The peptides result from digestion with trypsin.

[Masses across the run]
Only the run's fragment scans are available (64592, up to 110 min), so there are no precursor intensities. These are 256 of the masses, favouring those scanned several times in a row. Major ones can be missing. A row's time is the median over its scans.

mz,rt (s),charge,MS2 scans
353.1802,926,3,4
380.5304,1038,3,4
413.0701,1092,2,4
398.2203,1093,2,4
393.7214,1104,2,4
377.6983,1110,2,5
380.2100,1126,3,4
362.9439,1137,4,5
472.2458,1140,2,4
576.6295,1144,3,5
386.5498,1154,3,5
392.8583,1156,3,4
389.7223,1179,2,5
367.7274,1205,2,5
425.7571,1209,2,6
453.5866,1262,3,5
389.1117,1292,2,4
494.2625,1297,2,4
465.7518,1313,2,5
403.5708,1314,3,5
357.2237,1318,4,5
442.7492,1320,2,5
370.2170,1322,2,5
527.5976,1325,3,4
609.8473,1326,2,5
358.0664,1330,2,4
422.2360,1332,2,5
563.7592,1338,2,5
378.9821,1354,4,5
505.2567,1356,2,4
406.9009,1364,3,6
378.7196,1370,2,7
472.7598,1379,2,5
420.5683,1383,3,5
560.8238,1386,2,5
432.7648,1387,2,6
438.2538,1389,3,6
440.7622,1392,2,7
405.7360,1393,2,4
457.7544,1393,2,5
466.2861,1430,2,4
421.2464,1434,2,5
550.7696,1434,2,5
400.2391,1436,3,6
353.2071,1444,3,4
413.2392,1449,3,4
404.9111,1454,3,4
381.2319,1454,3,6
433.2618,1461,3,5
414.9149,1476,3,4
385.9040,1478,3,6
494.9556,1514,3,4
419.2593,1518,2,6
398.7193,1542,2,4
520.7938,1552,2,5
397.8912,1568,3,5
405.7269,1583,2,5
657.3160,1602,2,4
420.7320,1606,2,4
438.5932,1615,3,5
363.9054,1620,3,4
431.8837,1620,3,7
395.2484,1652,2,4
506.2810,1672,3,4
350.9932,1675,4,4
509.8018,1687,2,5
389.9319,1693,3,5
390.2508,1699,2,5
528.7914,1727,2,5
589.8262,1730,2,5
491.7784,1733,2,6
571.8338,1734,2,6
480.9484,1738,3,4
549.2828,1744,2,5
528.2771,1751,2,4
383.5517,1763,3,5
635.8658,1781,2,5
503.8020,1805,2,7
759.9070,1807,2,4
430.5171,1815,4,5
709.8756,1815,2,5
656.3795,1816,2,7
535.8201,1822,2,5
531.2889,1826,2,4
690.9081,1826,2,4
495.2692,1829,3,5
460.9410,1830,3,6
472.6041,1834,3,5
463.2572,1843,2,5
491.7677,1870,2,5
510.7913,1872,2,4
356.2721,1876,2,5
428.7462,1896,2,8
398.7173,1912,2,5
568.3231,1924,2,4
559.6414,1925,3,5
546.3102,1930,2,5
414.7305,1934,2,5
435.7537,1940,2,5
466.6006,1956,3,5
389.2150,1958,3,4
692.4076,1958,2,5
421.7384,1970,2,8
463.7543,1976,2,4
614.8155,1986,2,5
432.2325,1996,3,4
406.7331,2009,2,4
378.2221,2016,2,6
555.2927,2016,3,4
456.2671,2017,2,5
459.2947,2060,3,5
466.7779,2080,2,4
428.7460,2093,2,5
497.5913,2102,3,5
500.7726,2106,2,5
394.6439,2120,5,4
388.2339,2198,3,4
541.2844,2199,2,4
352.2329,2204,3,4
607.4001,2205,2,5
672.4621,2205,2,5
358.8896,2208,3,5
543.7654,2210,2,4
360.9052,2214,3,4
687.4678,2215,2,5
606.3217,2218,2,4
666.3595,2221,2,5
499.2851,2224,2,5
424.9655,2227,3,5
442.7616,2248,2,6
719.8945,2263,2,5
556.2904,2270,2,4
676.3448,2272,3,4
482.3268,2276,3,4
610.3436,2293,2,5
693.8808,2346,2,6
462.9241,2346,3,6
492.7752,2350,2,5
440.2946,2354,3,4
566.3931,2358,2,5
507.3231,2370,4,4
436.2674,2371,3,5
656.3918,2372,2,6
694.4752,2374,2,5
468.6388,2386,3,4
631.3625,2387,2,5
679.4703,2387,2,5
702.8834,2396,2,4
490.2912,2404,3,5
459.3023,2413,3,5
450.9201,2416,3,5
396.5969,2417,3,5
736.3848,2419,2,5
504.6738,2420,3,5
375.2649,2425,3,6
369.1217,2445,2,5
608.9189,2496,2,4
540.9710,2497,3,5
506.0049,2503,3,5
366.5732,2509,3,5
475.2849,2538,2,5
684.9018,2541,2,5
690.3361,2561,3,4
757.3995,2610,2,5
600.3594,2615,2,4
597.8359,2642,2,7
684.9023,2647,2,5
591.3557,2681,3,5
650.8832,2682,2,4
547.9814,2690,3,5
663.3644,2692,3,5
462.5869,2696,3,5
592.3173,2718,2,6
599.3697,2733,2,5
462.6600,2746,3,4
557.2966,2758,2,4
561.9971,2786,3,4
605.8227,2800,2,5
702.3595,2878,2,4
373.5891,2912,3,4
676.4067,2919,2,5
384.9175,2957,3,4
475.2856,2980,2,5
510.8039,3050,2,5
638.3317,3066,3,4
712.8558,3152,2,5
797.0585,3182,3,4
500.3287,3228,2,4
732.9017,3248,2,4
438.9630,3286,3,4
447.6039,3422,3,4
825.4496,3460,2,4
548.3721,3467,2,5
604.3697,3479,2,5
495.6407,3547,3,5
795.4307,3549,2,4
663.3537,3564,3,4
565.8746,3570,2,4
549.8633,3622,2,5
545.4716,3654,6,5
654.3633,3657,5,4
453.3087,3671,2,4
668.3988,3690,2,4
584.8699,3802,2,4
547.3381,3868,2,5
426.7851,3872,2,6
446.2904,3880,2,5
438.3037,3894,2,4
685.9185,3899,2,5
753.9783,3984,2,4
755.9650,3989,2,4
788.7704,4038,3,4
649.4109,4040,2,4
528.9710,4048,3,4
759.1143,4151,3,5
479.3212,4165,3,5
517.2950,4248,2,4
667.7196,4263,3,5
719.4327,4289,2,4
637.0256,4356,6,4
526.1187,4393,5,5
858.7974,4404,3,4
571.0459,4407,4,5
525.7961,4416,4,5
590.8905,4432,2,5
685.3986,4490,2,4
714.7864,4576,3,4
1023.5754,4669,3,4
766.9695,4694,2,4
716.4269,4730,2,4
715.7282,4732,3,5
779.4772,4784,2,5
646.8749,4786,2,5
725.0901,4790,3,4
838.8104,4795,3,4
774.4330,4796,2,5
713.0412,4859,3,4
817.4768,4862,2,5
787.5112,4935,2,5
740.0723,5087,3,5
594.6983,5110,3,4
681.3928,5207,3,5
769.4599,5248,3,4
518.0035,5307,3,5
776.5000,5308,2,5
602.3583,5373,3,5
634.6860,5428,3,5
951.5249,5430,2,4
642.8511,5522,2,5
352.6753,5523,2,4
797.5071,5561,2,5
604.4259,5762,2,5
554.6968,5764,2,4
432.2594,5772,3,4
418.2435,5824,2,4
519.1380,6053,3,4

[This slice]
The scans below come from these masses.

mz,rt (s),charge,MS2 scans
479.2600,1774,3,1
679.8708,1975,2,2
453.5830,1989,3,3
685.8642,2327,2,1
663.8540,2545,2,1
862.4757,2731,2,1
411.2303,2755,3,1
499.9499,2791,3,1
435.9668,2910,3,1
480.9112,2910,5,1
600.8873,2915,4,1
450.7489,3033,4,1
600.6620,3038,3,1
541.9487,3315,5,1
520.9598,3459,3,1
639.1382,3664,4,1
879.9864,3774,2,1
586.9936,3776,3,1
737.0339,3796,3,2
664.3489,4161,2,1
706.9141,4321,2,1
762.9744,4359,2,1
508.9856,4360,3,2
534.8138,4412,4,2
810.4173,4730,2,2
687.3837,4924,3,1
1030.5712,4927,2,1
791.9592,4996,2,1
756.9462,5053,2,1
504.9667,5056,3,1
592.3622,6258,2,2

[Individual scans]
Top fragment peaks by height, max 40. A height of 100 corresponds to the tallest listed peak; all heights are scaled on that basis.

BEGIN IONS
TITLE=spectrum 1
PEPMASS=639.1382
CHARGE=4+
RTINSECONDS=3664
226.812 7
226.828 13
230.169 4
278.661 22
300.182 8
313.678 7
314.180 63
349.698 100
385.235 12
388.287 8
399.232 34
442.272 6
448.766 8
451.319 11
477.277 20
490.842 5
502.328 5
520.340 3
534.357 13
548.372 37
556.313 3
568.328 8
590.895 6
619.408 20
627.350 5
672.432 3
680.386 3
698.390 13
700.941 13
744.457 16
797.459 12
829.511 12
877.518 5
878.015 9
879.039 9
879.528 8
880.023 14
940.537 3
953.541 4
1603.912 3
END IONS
Proposed peptides:
* (tmtpro)-HNAAVVGLSYGISK(tmtpro)PK(tmtpro) (confidence 0.99)
Peaks accounted for: b2++ (278.661), b3++ (314.180), b4++ (349.698), b5++ (399.232), b1+ (442.272), b6++ (448.766), y1+ (451.319), b7++ (477.277), y3++ (490.842), internal SK(tmtpro)-H2O (502.328), internal SK(tmtpro) (520.340), y4++ (534.357), y2+ (548.372), b2+ (556.313), b9-H2O++ (568.328), y5++ (590.895), y6++ (619.408), b3+ (627.350), b4+ (698.390), y7++ (700.941), y8++ (744.457), b5+ (797.459), y10++ (829.511), y11++ (879.039), b7+ (953.541)

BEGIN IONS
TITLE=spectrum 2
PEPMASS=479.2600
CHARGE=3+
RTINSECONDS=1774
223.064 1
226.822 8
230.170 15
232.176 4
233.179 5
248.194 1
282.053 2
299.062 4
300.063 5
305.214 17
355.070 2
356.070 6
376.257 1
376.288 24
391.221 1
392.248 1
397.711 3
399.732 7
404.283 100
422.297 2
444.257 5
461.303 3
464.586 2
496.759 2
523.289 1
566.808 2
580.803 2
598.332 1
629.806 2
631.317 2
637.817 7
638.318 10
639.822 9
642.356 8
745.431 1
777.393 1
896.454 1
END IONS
Proposed peptides:
* (tmtpro)-SMDRPTPATR (confidence 0.99)
Peaks accounted for: cleaved tag (305.214), y7-NH3++ (391.221), b1+ (392.248), b4++ (397.711), y7++ (399.732), y4+ (444.257), b6++ (496.759), b2+ (523.289), b8++ (580.803), b3+ (638.318), y6+ (642.356), b4-NH3+ (777.393), y8-NH3+ (896.454)

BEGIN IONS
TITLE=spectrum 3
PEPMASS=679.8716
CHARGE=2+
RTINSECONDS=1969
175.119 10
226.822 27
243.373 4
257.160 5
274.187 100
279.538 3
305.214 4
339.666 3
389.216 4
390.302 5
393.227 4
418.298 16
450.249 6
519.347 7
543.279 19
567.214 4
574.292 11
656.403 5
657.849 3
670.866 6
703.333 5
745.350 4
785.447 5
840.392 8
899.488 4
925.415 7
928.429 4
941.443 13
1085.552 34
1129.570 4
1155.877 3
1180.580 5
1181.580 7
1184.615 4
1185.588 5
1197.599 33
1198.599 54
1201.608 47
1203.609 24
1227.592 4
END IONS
Proposed peptides:
* (tmtpro)-LTHENADVR (confidence 0.99)
Peaks accounted for: y1+ (175.119), y2-NH3+ (257.160), y2+ (274.187), cleaved tag (305.214), y3+ (389.216), a1+ (390.302), b4++ (393.227), b1+ (418.298), b5++ (450.249), b2+ (519.347), b7++ (543.279), y5+ (574.292), b3+ (656.403), p-H2O++ (670.866), y6+ (703.333), b4+ (785.447), y7+ (840.392), b5+ (899.488), y8+ (941.443), b7+ (1085.552), b8+ (1184.615)

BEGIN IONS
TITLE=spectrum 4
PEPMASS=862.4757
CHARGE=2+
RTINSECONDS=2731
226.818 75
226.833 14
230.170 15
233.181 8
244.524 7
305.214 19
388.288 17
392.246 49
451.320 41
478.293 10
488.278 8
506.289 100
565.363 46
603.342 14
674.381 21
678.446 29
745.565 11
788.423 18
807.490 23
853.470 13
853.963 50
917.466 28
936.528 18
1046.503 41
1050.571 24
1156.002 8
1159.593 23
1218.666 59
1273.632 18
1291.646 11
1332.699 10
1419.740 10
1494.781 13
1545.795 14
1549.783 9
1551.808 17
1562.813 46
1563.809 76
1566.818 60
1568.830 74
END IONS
Proposed peptides:
* (tmtpro)-SNPANEELNK(tmtpro) (confidence 0.99)
Peaks accounted for: cleaved tag (305.214), b1+ (392.246), y1+ (451.320), a2+ (478.293), b2-H2O+ (488.278), b2+ (506.289), y2+ (565.363), b3+ (603.342), b4+ (674.381), y3+ (678.446), b5+ (788.423), y4+ (807.490), p-H2O++ (853.470), p-NH3++ (853.963), b6+ (917.466), y5+ (936.528), b7+ (1046.503), y6+ (1050.571), b8+ (1159.593), y8+ (1218.666), b9+ (1273.632), y9+ (1332.699)

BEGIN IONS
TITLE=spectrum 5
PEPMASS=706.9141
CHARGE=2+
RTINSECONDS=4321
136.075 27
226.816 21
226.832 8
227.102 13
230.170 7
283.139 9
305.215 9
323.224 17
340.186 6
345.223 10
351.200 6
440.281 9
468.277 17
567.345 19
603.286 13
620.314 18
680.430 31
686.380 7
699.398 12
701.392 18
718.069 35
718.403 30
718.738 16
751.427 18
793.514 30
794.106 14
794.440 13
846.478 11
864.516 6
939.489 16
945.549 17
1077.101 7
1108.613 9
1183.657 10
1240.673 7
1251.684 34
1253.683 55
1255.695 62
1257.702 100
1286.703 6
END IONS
Proposed peptides:
* (tmtpro)-YVLLPNAYR (confidence 0.99)
Peaks accounted for: Imm-Y (136.075), internal PNA (283.139), cleaved tag (305.215), a1+ (440.281), b1+ (468.277), b2+ (567.345), y5-NH3+ (603.286), y5+ (620.314), b3+ (680.430), b4+ (793.514), y7+ (846.478), y8+ (945.549)

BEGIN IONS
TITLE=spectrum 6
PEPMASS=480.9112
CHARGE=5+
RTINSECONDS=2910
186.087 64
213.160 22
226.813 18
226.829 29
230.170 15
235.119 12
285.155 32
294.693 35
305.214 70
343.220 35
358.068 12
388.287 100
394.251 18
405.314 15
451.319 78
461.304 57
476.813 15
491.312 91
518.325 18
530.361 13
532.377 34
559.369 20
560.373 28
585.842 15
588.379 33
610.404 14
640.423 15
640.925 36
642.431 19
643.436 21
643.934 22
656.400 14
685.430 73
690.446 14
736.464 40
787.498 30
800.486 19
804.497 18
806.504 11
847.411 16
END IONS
Proposed peptides:
* GQVLVK(tmtpro)PGTVK(tmtpro)PHK(tmtpro) (confidence 0.99)
Peaks accounted for: b2+ (186.087), internal VL (213.160), internal PH (235.119), b3+ (285.155), y2++ (294.693), cleaved tag (305.214), y3++ (343.220), y1+ (451.319), y8+++ (491.312), internal K(tmtpro)P (530.361), internal VK(tmtpro) (532.377), y4++ (559.369), y2+ (588.379), y3+ (685.430), internal GTVK(tmtpro) (690.446), y8++ (736.464), internal PGTVK(tmtpro) (787.498)

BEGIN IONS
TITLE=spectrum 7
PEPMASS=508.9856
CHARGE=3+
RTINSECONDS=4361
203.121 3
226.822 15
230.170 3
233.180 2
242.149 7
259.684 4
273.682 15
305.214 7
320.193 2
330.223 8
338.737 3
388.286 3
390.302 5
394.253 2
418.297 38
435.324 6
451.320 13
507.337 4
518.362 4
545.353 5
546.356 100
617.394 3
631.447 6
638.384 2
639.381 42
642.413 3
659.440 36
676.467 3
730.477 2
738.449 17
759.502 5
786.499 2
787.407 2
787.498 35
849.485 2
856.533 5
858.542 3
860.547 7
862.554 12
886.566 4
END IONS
Proposed peptides:
* (tmtpro)-LQLQVMGK(tmtpro) (confidence 0.99)
Peaks accounted for: internal QL (242.149), cleaved tag (305.214), y3++ (320.193), a1+ (390.302), b1+ (418.297), y1+ (451.320), a2+ (518.362), b2+ (546.356), a3+ (631.447), y3+ (639.381), b3-NH3+ (642.413), b3+ (659.440), y4+ (738.449), a4+ (759.502), b4+ (787.498), y5-NH3+ (849.485), b5+ (886.566)

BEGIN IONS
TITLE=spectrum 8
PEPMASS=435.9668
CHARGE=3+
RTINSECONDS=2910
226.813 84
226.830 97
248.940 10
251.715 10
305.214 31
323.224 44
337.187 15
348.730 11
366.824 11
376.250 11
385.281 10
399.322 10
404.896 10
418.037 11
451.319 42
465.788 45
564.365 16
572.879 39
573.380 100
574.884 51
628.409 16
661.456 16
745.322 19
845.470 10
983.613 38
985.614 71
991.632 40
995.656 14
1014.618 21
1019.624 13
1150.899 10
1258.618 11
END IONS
Proposed peptides: no confident match

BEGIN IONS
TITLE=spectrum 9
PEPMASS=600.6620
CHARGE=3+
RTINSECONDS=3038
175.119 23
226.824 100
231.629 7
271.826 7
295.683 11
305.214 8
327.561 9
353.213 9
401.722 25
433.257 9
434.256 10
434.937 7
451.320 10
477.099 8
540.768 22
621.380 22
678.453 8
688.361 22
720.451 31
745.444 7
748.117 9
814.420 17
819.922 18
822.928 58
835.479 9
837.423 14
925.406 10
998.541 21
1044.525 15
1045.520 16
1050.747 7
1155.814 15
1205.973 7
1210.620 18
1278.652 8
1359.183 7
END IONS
Proposed peptides:
* (tmtpro)-ERPDYDVPVHLR (confidence 0.99)
Peaks accounted for: y1+ (175.119), b2++ (295.683), cleaved tag (305.214), b4++ (401.722), internal VPVH (433.257), b1+ (434.256), b6++ (540.768), y5+ (621.380), b9++ (688.361), y6+ (720.451), y7+ (835.479), y8+ (998.541), y10+ (1210.620)

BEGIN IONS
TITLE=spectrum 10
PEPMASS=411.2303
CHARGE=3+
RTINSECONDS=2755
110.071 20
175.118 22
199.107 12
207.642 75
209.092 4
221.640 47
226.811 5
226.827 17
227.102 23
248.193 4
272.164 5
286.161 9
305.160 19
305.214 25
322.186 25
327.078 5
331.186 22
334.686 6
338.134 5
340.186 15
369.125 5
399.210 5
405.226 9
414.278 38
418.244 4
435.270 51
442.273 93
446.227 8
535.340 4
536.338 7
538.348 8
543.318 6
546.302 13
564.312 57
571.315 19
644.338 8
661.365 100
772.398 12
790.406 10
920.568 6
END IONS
Proposed peptides:
* (tmtpro)-HEPEIFR (confidence 0.99)
Peaks accounted for: Imm-H (110.071), y1+ (175.118), internal EP-CO (199.107), internal EP-H2O (209.092), b1++ (221.640), internal EP (227.102), b2++ (286.161), y2-NH3+ (305.160), cleaved tag (305.214), y2+ (322.186), y5++ (331.186), b3++ (334.686), internal PEI (340.186), b4++ (399.210), p-H2O+++ (405.226), a1+ (414.278), y3-NH3+ (418.244), y3+ (435.270), b1+ (442.273), a2+ (543.318), y4-H2O+ (546.302), y4+ (564.312), b2+ (571.315), y5-NH3+ (644.338), y5+ (661.365), y6-H2O+ (772.398), y6+ (790.406)

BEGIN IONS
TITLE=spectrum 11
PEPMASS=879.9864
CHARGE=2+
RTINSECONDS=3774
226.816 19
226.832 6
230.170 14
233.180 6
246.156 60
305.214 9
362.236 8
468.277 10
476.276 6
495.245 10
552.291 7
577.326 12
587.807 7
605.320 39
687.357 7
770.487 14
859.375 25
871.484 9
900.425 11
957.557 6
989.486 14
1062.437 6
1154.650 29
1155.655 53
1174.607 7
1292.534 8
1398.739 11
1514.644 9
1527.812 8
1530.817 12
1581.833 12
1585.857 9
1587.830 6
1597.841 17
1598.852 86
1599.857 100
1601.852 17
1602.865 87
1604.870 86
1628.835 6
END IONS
Proposed peptides:
* (tmtpro)-GGGEPTGELAQALVR (confidence 0.45)
* (tmtpro)-GGGEPTGELAQAIVR (confidence 0.45)
Peaks accounted for, assuming the first: cleaved tag (305.214), b1+ (362.236), b3+ (476.276), a4+ (577.326), b4+ (605.320), y7+ (770.487), b8+ (989.486), y11+ (1154.650)

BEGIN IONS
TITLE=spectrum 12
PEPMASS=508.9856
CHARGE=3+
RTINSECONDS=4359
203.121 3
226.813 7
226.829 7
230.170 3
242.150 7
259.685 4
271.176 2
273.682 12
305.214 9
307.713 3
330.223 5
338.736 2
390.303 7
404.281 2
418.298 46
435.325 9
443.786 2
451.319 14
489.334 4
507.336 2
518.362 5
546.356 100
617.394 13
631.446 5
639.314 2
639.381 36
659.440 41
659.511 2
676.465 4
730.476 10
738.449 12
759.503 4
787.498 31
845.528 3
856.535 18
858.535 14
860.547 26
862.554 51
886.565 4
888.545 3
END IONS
The same precursor as scan 7 and at about the same time. The peaks in common include that scan's b1+, b2+, b3+, b4+, b5+, y1+, y3+ and y4+.
Proposed peptides:
* (tmtpro)-LQLQVMGK(tmtpro) (confidence 0.99)
Peaks accounted for: internal QL (242.150), cleaved tag (305.214), a1+ (390.303), b1+ (418.298), y1+ (451.319), a2+ (518.362), b2+ (546.356), a3+ (631.446), y3+ (639.381), b3+ (659.440), y4+ (738.449), a4+ (759.503), b4+ (787.498), b5+ (886.565)

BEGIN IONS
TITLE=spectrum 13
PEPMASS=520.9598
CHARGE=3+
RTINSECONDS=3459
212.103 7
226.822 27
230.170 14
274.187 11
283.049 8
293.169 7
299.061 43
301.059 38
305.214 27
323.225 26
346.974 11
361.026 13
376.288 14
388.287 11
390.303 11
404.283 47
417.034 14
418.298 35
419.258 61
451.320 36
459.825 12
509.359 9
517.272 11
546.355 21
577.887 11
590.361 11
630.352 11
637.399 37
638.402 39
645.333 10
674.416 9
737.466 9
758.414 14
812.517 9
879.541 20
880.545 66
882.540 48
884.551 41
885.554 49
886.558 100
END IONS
Proposed peptides:
* (tmtpro)-IQQELQNEVR (confidence 0.90)
Peaks accounted for: y2+ (274.187), cleaved tag (305.214), a1+ (390.303), b1+ (418.298), y4+ (517.272), b2+ (546.355), y5+ (645.333), b3+ (674.416), y6+ (758.414)

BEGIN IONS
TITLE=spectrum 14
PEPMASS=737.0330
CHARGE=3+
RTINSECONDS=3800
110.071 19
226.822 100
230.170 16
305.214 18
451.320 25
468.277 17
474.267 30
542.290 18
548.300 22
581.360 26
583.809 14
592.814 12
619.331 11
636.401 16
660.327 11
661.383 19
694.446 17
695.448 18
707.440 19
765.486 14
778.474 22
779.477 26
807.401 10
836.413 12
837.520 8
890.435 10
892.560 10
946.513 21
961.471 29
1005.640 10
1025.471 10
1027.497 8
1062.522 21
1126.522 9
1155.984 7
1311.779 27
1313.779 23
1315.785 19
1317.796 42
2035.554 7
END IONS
Proposed peptides:
* (tmtpro)-AGDIVGEHTAM(ox)FADIGER (confidence 0.90)
Peaks accounted for: Imm-H (110.071), cleaved tag (305.214), y4+ (474.267), b8++ (542.290), b3+ (548.300), b9-H2O++ (583.809), b9++ (592.814), b10-H2O++ (619.331), y6+ (660.327), b4+ (661.383), y7+ (807.401), y8-CH4SO+ (890.435), b7+ (946.513), y9-CH4SO+ (961.471), y9+ (1025.471), y10-CH4SO+ (1062.522), y10+ (1126.522)

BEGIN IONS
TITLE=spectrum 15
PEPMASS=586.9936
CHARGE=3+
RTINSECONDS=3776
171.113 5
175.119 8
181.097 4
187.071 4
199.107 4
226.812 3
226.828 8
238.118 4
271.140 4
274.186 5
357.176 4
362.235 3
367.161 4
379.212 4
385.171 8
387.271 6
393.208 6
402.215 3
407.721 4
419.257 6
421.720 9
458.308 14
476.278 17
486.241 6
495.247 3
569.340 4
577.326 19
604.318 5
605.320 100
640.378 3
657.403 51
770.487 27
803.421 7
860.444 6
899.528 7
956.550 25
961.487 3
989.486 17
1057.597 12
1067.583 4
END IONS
Proposed peptides:
* (tmtpro)-GGGEPTGELAQALVR (confidence 0.50)
* (tmtpro)-GGGEPTGELAQAIVR (confidence 0.50)
Peaks accounted for, assuming the first: internal PT-CO (171.113), y1+ (175.119), internal PT-H2O (181.097), internal GE (187.071), internal PT (199.107), internal AQA (271.140), y2+ (274.186), b1+ (362.235), internal GEPT (385.171), y3+ (387.271), b2+ (419.257), y4+ (458.308), b3+ (476.278), y5-NH3+ (569.340), a4+ (577.326), b4+ (605.320), y6-NH3+ (640.378), y6+ (657.403), y7+ (770.487), b6+ (803.421), b7+ (860.444), y8+ (899.528), y9+ (956.550), a8+ (961.487), b8+ (989.486), y10+ (1057.597)

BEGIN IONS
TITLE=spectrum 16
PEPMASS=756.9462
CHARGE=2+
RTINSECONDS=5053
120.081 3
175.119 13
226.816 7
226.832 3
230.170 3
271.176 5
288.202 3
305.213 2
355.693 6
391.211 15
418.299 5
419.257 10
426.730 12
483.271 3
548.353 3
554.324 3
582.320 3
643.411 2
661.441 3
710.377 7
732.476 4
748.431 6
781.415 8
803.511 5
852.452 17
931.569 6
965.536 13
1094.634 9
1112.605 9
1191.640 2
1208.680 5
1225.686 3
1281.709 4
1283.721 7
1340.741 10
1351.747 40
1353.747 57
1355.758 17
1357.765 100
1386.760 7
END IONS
Proposed peptides:
* (tmtpro)-NYQAALFILR (confidence 0.99)
Peaks accounted for: Imm-F (120.081), y1+ (175.119), y2-NH3+ (271.176), y2+ (288.202), cleaved tag (305.213), b1+ (419.257), y4+ (548.353), a2+ (554.324), b2+ (582.320), y5+ (661.441), b3+ (710.377), y6+ (732.476), p-NH3++ (748.431), b4+ (781.415), y7+ (803.511), b5+ (852.452), y8+ (931.569), b6+ (965.536), y9+ (1094.634), b7+ (1112.605), b8+ (1225.686)

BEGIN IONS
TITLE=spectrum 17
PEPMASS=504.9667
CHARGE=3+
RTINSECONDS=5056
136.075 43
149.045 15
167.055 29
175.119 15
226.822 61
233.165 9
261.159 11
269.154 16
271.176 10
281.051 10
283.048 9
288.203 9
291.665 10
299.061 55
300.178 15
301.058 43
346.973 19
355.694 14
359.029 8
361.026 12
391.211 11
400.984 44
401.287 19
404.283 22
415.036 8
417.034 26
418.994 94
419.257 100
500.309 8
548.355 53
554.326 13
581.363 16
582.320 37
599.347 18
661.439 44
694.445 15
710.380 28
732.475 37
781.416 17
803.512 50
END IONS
The same neutral mass as scan 16, in a different charge state and at about the same time. Recurring here: scan 16's b3+, b4+, y1+, y2+, y4+, y5+, y6+ and y7+.
Proposed peptides:
* (tmtpro)-NYQAALFILR (confidence 0.99)
Peaks accounted for: Imm-Y (136.075), y1+ (175.119), internal LF-CO (233.165), internal LF (261.159), y2-NH3+ (271.176), y2+ (288.203), y3+ (401.287), b1+ (419.257), y4+ (548.355), a2+ (554.326), b2+ (582.320), y5+ (661.439), b3+ (710.380), y6+ (732.475), b4+ (781.416), y7+ (803.512)

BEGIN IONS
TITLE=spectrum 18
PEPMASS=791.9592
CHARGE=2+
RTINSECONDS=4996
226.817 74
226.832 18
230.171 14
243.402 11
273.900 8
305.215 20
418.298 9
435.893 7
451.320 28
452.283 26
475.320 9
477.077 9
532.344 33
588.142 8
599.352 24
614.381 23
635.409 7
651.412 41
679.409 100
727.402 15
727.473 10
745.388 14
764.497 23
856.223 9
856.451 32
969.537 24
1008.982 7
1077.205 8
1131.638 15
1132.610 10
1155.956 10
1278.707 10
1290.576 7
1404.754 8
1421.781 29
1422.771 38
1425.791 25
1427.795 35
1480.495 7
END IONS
Proposed peptides:
* (tmtpro)-FFQELYK(tmtpro) (confidence 0.99)
Peaks accounted for: cleaved tag (305.215), y1+ (451.320), b1+ (452.283), b2+ (599.352), y2+ (614.381), y3+ (727.473), b4+ (856.451), b5+ (969.537), y6+ (1131.638), b6+ (1132.610)

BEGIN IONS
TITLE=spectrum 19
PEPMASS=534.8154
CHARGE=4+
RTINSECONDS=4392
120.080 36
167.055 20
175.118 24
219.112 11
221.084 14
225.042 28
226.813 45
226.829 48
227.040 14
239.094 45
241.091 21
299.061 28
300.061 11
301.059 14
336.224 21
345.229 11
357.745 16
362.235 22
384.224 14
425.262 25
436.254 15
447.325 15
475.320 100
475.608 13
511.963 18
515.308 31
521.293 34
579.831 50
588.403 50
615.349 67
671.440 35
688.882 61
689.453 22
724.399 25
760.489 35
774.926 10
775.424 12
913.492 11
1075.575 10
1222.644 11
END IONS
Proposed peptides:
* (tmtpro)-GLLTAFAEGK(tmtpro)DIHR (confidence 0.99)
Peaks accounted for: Imm-F (120.080), y1+ (175.118), internal AF (219.112), b1+ (362.235), y3+ (425.262), a2+ (447.325), b2+ (475.320), y6++ (515.308), y7++ (579.831), b3+ (588.403), y8++ (615.349), b4-H2O+ (671.440), y9++ (688.882), b4+ (689.453), y10++ (724.399), b5+ (760.489), y11++ (774.926), y11++ iso1 (775.424)

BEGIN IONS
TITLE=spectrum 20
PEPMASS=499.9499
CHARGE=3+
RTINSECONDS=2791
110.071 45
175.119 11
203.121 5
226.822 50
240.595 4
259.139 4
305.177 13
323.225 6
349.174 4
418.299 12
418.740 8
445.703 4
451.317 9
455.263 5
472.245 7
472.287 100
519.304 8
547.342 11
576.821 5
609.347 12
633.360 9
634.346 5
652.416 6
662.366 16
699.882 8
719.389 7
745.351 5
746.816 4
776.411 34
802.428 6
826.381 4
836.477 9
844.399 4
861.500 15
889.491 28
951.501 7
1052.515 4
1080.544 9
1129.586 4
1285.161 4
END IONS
Proposed peptides:
* (tmtpro)-IEN(deam)GGLHPVTR (confidence 0.99)
Peaks accounted for: Imm-H (110.071), y1+ (175.119), y2-NH3+ (259.139), y5++ (305.177), b1+ (418.299), y8++ (418.740), y4-NH3+ (455.263), y4+ (472.287), b2+ (547.342), y5+ (609.347), b3+ (662.366), b4+ (719.389), b5+ (776.411), y8+ (836.477), a6+ (861.500), b6+ (889.491), y9+ (951.501), y10+ (1080.544)

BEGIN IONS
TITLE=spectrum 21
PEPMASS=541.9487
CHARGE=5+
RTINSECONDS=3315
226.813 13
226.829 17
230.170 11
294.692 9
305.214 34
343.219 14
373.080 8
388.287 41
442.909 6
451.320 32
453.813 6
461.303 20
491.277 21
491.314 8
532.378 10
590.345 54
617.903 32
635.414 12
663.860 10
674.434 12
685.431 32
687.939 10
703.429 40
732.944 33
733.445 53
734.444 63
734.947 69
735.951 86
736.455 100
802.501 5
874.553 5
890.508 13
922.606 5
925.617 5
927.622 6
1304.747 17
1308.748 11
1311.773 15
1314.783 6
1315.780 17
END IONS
Compared with scan 6, this peptide measures about 305.19 Da heavier. The peaks in common include that scan's y1+, y2++, y3+, y3++ and y8+++. Moved by the same mass: that scan's b2+ to 491.277, b3+ to 590.345.
Proposed peptides:
* (tmtpro)-GQ(deam)VLVK(tmtpro)PGTVK(tmtpro)PHK(tmtpro) (confidence 0.98)
Peaks accounted for: y2++ (294.692), cleaved tag (305.214), y3++ (343.219), y1+ (451.320), b2+ (491.277), y8+++ (491.314), b3+ (590.345), b6++ (617.903), y9+++ (635.414), b11+++ (674.434), y3+ (685.431), y7++ (687.939), b4+ (703.429), b5+ (802.501)

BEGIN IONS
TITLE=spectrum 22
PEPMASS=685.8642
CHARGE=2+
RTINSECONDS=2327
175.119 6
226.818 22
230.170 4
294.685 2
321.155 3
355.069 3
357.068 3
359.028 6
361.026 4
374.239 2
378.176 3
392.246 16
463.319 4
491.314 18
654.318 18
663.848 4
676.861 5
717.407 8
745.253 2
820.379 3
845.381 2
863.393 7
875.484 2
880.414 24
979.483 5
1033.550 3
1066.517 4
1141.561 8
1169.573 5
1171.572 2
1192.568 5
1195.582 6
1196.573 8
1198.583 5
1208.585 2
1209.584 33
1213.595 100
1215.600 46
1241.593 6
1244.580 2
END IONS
Proposed peptides:
* (tmtpro)-SVPETGTGYR (confidence 0.99)
Peaks accounted for: y1+ (175.119), y2-NH3+ (321.155), y3-NH3+ (378.176), b1+ (392.246), a2+ (463.319), b2+ (491.314), y6+ (654.318), p-H2O++ (676.861), b4+ (717.407), y8-NH3+ (863.393), b6+ (875.484), y8+ (880.414), y9+ (979.483), b8+ (1033.550)

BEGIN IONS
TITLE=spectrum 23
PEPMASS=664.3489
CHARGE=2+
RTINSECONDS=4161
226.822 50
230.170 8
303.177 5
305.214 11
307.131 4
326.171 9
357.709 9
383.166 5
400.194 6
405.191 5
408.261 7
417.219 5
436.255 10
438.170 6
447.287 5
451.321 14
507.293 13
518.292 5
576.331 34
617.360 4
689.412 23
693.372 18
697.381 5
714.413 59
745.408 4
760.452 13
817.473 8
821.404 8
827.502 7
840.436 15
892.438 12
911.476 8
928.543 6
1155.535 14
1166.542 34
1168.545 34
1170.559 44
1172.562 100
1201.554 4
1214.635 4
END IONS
Proposed peptides:
* (tmtpro)-MAWFANQR (confidence 0.99)
Peaks accounted for: y2+ (303.177), cleaved tag (305.214), y3-NH3+ (400.194), a1+ (408.261), y3+ (417.219), b1+ (436.255), b2+ (507.293), b3+ (693.372), y6+ (821.404), b4+ (840.436), y7+ (892.438), b5+ (911.476)

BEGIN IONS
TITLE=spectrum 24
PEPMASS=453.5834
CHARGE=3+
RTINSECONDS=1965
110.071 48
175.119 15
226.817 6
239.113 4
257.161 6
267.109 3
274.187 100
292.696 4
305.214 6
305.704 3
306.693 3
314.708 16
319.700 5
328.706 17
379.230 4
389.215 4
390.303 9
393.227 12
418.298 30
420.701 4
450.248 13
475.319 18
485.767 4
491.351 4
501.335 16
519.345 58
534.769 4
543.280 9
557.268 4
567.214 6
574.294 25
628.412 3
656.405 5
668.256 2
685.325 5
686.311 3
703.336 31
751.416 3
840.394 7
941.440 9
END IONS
Same neutral mass as scan 3, at another charge and at about the same time. The peaks in common include that scan's b7++, y1+, y2+, y3+, y5+, y6+, y7+ and y8+.
Proposed peptides:
* (tmtpro)-LTHENADVR (confidence 0.99)
Peaks accounted for: Imm-H (110.071), y1+ (175.119), internal TH (239.113), y2-NH3+ (257.161), internal HE (267.109), y2+ (274.187), cleaved tag (305.214), b3-H2O++ (319.700), b3++ (328.706), y3+ (389.215), a1+ (390.303), b4++ (393.227), b1+ (418.298), y7++ (420.701), b5++ (450.248), b6++ (485.767), a2+ (491.351), b2-H2O+ (501.335), b2+ (519.345), b7-NH3++ (534.769), b7++ (543.280), y5-NH3+ (557.268), y5+ (574.294), a3+ (628.412), b3+ (656.405), y6-H2O+ (685.325), y6-NH3+ (686.311), y6+ (703.336), y7+ (840.394), y8+ (941.440)

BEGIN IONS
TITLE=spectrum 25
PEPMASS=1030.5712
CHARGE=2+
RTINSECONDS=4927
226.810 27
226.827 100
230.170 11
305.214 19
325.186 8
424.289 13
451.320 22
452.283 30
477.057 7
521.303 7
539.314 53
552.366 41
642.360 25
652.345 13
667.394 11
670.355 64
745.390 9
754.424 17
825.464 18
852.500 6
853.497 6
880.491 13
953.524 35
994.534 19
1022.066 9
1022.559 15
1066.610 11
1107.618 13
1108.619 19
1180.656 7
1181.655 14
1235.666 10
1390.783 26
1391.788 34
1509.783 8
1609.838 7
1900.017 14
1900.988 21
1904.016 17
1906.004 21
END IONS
Proposed peptides:
* (tmtpro)-FSMPLNIGAASDTK(tmtpro) (confidence 0.99)
Peaks accounted for: cleaved tag (305.214), internal PLN (325.186), a1+ (424.289), y1+ (451.320), b1+ (452.283), b2-H2O+ (521.303), b2+ (539.314), y2+ (552.366), a3+ (642.360), b3-H2O+ (652.345), y3+ (667.394), b3+ (670.355), y4+ (754.424), y5+ (825.464), a5+ (852.500), a5+ iso1 (853.497), b5+ (880.491), y7+ (953.524), b6+ (994.534), p-NH3++ (1022.066), p-NH3++ iso1 (1022.559), y8+ (1066.610), b7+ (1107.618), y9+ (1180.656), b9+ (1235.666), y11+ (1390.783), y11+ iso1 (1391.788)

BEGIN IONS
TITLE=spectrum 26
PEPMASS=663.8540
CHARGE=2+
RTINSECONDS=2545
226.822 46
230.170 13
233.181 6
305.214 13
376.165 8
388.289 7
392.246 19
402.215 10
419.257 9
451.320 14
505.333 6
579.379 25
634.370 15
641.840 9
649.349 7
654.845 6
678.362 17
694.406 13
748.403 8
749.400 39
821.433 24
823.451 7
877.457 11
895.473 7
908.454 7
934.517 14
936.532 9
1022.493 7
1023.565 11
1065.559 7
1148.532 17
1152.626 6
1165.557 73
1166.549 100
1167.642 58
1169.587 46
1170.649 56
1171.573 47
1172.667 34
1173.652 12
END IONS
Proposed peptides:
* (tmtpro)-NTETAIMSR (confidence 0.90)
Peaks accounted for: cleaved tag (305.214), y3-NH3+ (376.165), b1+ (419.257), b3+ (649.349), p-H2O++ (654.845), y6+ (678.362), b5+ (821.433), y8+ (908.454), b6+ (934.517), b7+ (1065.559)

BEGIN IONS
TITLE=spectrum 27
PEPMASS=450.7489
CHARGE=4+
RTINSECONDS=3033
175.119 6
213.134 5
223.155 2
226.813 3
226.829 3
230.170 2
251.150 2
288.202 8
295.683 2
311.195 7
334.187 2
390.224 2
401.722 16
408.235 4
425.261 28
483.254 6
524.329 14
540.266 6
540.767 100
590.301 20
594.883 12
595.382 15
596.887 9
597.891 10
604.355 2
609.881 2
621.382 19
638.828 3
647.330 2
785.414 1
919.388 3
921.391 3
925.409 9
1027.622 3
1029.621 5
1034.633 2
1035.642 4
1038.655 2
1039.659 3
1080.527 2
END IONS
Same neutral mass as scan 9, at another charge and at about the same time. Recurring here: that scan's b2++, b4++, b6++, y1+ and y5+.
Proposed peptides:
* (tmtpro)-ERPDYDVPVHLR (confidence 0.99)
Peaks accounted for: y1+ (175.119), y3++ (213.134), internal HL-CO (223.155), internal HL (251.150), y2+ (288.202), b2++ (295.683), y5++ (311.195), internal PVH (334.187), b4++ (401.722), y3-NH3+ (408.235), y3+ (425.261), b5++ (483.254), y4+ (524.329), b6++ (540.767), b7++ (590.301), y5-NH3+ (604.355), y5+ (621.382), b8++ (638.828), b4-NH3+ (785.414), b6+ (1080.527)

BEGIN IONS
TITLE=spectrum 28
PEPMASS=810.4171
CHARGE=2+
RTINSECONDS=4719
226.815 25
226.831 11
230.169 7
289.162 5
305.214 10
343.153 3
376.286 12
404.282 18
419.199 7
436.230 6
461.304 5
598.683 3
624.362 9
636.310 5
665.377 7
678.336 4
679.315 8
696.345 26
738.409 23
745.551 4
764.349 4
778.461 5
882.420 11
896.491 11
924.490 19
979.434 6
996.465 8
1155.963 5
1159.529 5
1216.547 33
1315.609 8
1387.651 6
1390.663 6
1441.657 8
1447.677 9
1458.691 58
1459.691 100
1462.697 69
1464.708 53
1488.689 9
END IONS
Proposed peptides:
* (tmtpro)-VGYNWPYFGGR (confidence 0.99)
Peaks accounted for: y3+ (289.162), cleaved tag (305.214), a1+ (376.286), b1+ (404.282), y4-NH3+ (419.199), y4+ (436.230), b2+ (461.304), b3+ (624.362), y6-NH3+ (679.315), y6+ (696.345), b4+ (738.409), y7+ (882.420), a5+ (896.491), b5+ (924.490), y8-NH3+ (979.434), y8+ (996.465), y9+ (1159.529), y10+ (1216.547)

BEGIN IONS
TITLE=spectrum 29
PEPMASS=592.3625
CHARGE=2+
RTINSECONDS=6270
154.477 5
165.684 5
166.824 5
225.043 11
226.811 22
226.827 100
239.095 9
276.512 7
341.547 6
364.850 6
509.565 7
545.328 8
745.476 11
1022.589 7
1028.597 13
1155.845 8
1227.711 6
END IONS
Proposed peptides: none found

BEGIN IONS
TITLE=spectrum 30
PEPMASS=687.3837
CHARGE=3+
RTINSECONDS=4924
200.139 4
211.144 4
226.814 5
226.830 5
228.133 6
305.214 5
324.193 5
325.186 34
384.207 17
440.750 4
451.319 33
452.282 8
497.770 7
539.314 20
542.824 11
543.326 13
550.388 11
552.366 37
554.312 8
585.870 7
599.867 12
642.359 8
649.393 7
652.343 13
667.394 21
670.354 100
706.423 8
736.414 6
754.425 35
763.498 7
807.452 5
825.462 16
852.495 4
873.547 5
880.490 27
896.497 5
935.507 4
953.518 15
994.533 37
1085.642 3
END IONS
Same neutral mass as scan 25, at another charge and at about the same time. The peaks in common include scan 25's b5+, b6+, y1+, y2+, y3+, y4+, y5+ and y7+.
Proposed peptides:
* (tmtpro)-FSMPLNIGAASDTK(tmtpro) (confidence 0.99)
Peaks accounted for: internal LN-CO (200.139), internal PL (211.144), internal LN (228.133), cleaved tag (305.214), internal PLN (325.186), y1+ (451.319), b1+ (452.282), b2+ (539.314), y2+ (552.366), a3+ (642.359), b3-H2O+ (652.343), y3+ (667.394), b3+ (670.354), y4-H2O+ (736.414), y4+ (754.425), y5-H2O+ (807.452), y5+ (825.462), a5+ (852.495), b5+ (880.490), y6+ (896.497), y7-H2O+ (935.507), y7+ (953.518), b6+ (994.533)

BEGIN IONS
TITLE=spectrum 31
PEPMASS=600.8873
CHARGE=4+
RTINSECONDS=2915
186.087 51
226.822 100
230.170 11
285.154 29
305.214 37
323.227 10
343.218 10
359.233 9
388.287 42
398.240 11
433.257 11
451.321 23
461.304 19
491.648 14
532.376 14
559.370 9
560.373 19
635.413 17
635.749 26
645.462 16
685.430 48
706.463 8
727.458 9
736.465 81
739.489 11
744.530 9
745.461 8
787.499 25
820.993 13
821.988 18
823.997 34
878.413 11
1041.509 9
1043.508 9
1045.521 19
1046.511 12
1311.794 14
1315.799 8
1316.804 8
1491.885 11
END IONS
The same neutral mass as scan 6, at another charge and at about the same time. Shared peaks include scan 6's b2+, b3+, y1+, y3+, y3++, y4++ and y8++.
Proposed peptides:
* GQVLVK(tmtpro)PGTVK(tmtpro)PHK(tmtpro) (confidence 0.99)
Peaks accounted for: b2+ (186.087), b3+ (285.154), cleaved tag (305.214), y3++ (343.218), b4+ (398.240), y1+ (451.321), y4++ (559.370), y9+++ (635.413), y9+++ iso1 (635.749), internal LVK(tmtpro) (645.462), y3+ (685.430), y8-H2O++ (727.458), y8++ (736.465), internal VLVK(tmtpro) (744.530), internal PGTVK(tmtpro) (787.499)

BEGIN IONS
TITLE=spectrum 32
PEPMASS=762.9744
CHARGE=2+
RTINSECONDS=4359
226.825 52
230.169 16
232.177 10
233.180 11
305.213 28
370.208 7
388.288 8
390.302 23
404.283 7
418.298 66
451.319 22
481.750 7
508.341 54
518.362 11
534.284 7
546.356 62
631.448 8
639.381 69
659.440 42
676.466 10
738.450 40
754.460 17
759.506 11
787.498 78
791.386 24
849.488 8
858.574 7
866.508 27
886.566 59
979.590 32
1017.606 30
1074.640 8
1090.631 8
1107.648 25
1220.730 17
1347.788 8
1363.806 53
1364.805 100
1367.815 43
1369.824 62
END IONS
The same neutral mass as scan 7, in a different charge state and at about the same time. Shared peaks include scan 7's b1+, b2+, b3+, b4+, b5+, y1+, y3+ and y4+.
Proposed peptides:
* (tmtpro)-LQLQVMGK(tmtpro) (confidence 0.99)
Peaks accounted for: cleaved tag (305.213), internal QLQ (370.208), a1+ (390.302), b1+ (418.298), y1+ (451.319), y2+ (508.341), a2+ (518.362), b2+ (546.356), a3+ (631.448), y3+ (639.381), b3+ (659.440), y4+ (738.450), p-NH3++ (754.460), a4+ (759.506), b4+ (787.498), y5-NH3+ (849.488), a5+ (858.574), y5+ (866.508), b5+ (886.566), y6+ (979.590), b6+ (1017.606), y7-NH3+ (1090.631), y7+ (1107.648)

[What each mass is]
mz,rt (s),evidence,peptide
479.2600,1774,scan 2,(tmtpro)-SMDRPTPATR
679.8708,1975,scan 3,(tmtpro)-LTHENADVR
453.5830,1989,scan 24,(tmtpro)-LTHENADVR
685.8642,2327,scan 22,(tmtpro)-SVPETGTGYR
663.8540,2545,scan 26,(tmtpro)-NTETAIMSR
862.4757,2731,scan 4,(tmtpro)-SNPANEELNK(tmtpro)
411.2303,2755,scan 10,(tmtpro)-HEPEIFR
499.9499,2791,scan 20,(tmtpro)-IEN(deam)GGLHPVTR
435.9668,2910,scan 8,unknown
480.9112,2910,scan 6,GQVLVK(tmtpro)PGTVK(tmtpro)PHK(tmtpro)
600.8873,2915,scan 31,GQVLVK(tmtpro)PGTVK(tmtpro)PHK(tmtpro)
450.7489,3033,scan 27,(tmtpro)-ERPDYDVPVHLR
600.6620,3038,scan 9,(tmtpro)-ERPDYDVPVHLR
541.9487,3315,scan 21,(tmtpro)-GQ(deam)VLVK(tmtpro)PGTVK(tmtpro)PHK(tmtpro)
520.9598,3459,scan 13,(tmtpro)-IQQELQNEVR
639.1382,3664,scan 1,(tmtpro)-HNAAVVGLSYGISK(tmtpro)PK(tmtpro)
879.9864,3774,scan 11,(tmtpro)-GGGEPTGELAQALVR (I or L uncertain)
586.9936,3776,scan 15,(tmtpro)-GGGEPTGELAQALVR (I or L uncertain)
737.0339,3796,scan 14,(tmtpro)-AGDIVGEHTAM(ox)FADIGER
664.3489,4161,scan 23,(tmtpro)-MAWFANQR
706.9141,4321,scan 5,(tmtpro)-YVLLPNAYR
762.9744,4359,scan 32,(tmtpro)-LQLQVMGK(tmtpro)
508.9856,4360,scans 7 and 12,(tmtpro)-LQLQVMGK(tmtpro)
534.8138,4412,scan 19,(tmtpro)-GLLTAFAEGK(tmtpro)DIHR
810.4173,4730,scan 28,(tmtpro)-VGYNWPYFGGR
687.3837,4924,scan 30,(tmtpro)-FSMPLNIGAASDTK(tmtpro)
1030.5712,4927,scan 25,(tmtpro)-FSMPLNIGAASDTK(tmtpro)
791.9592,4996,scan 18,(tmtpro)-FFQELYK(tmtpro)
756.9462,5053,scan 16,(tmtpro)-NYQAALFILR
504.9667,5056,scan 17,(tmtpro)-NYQAALFILR
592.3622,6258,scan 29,unknown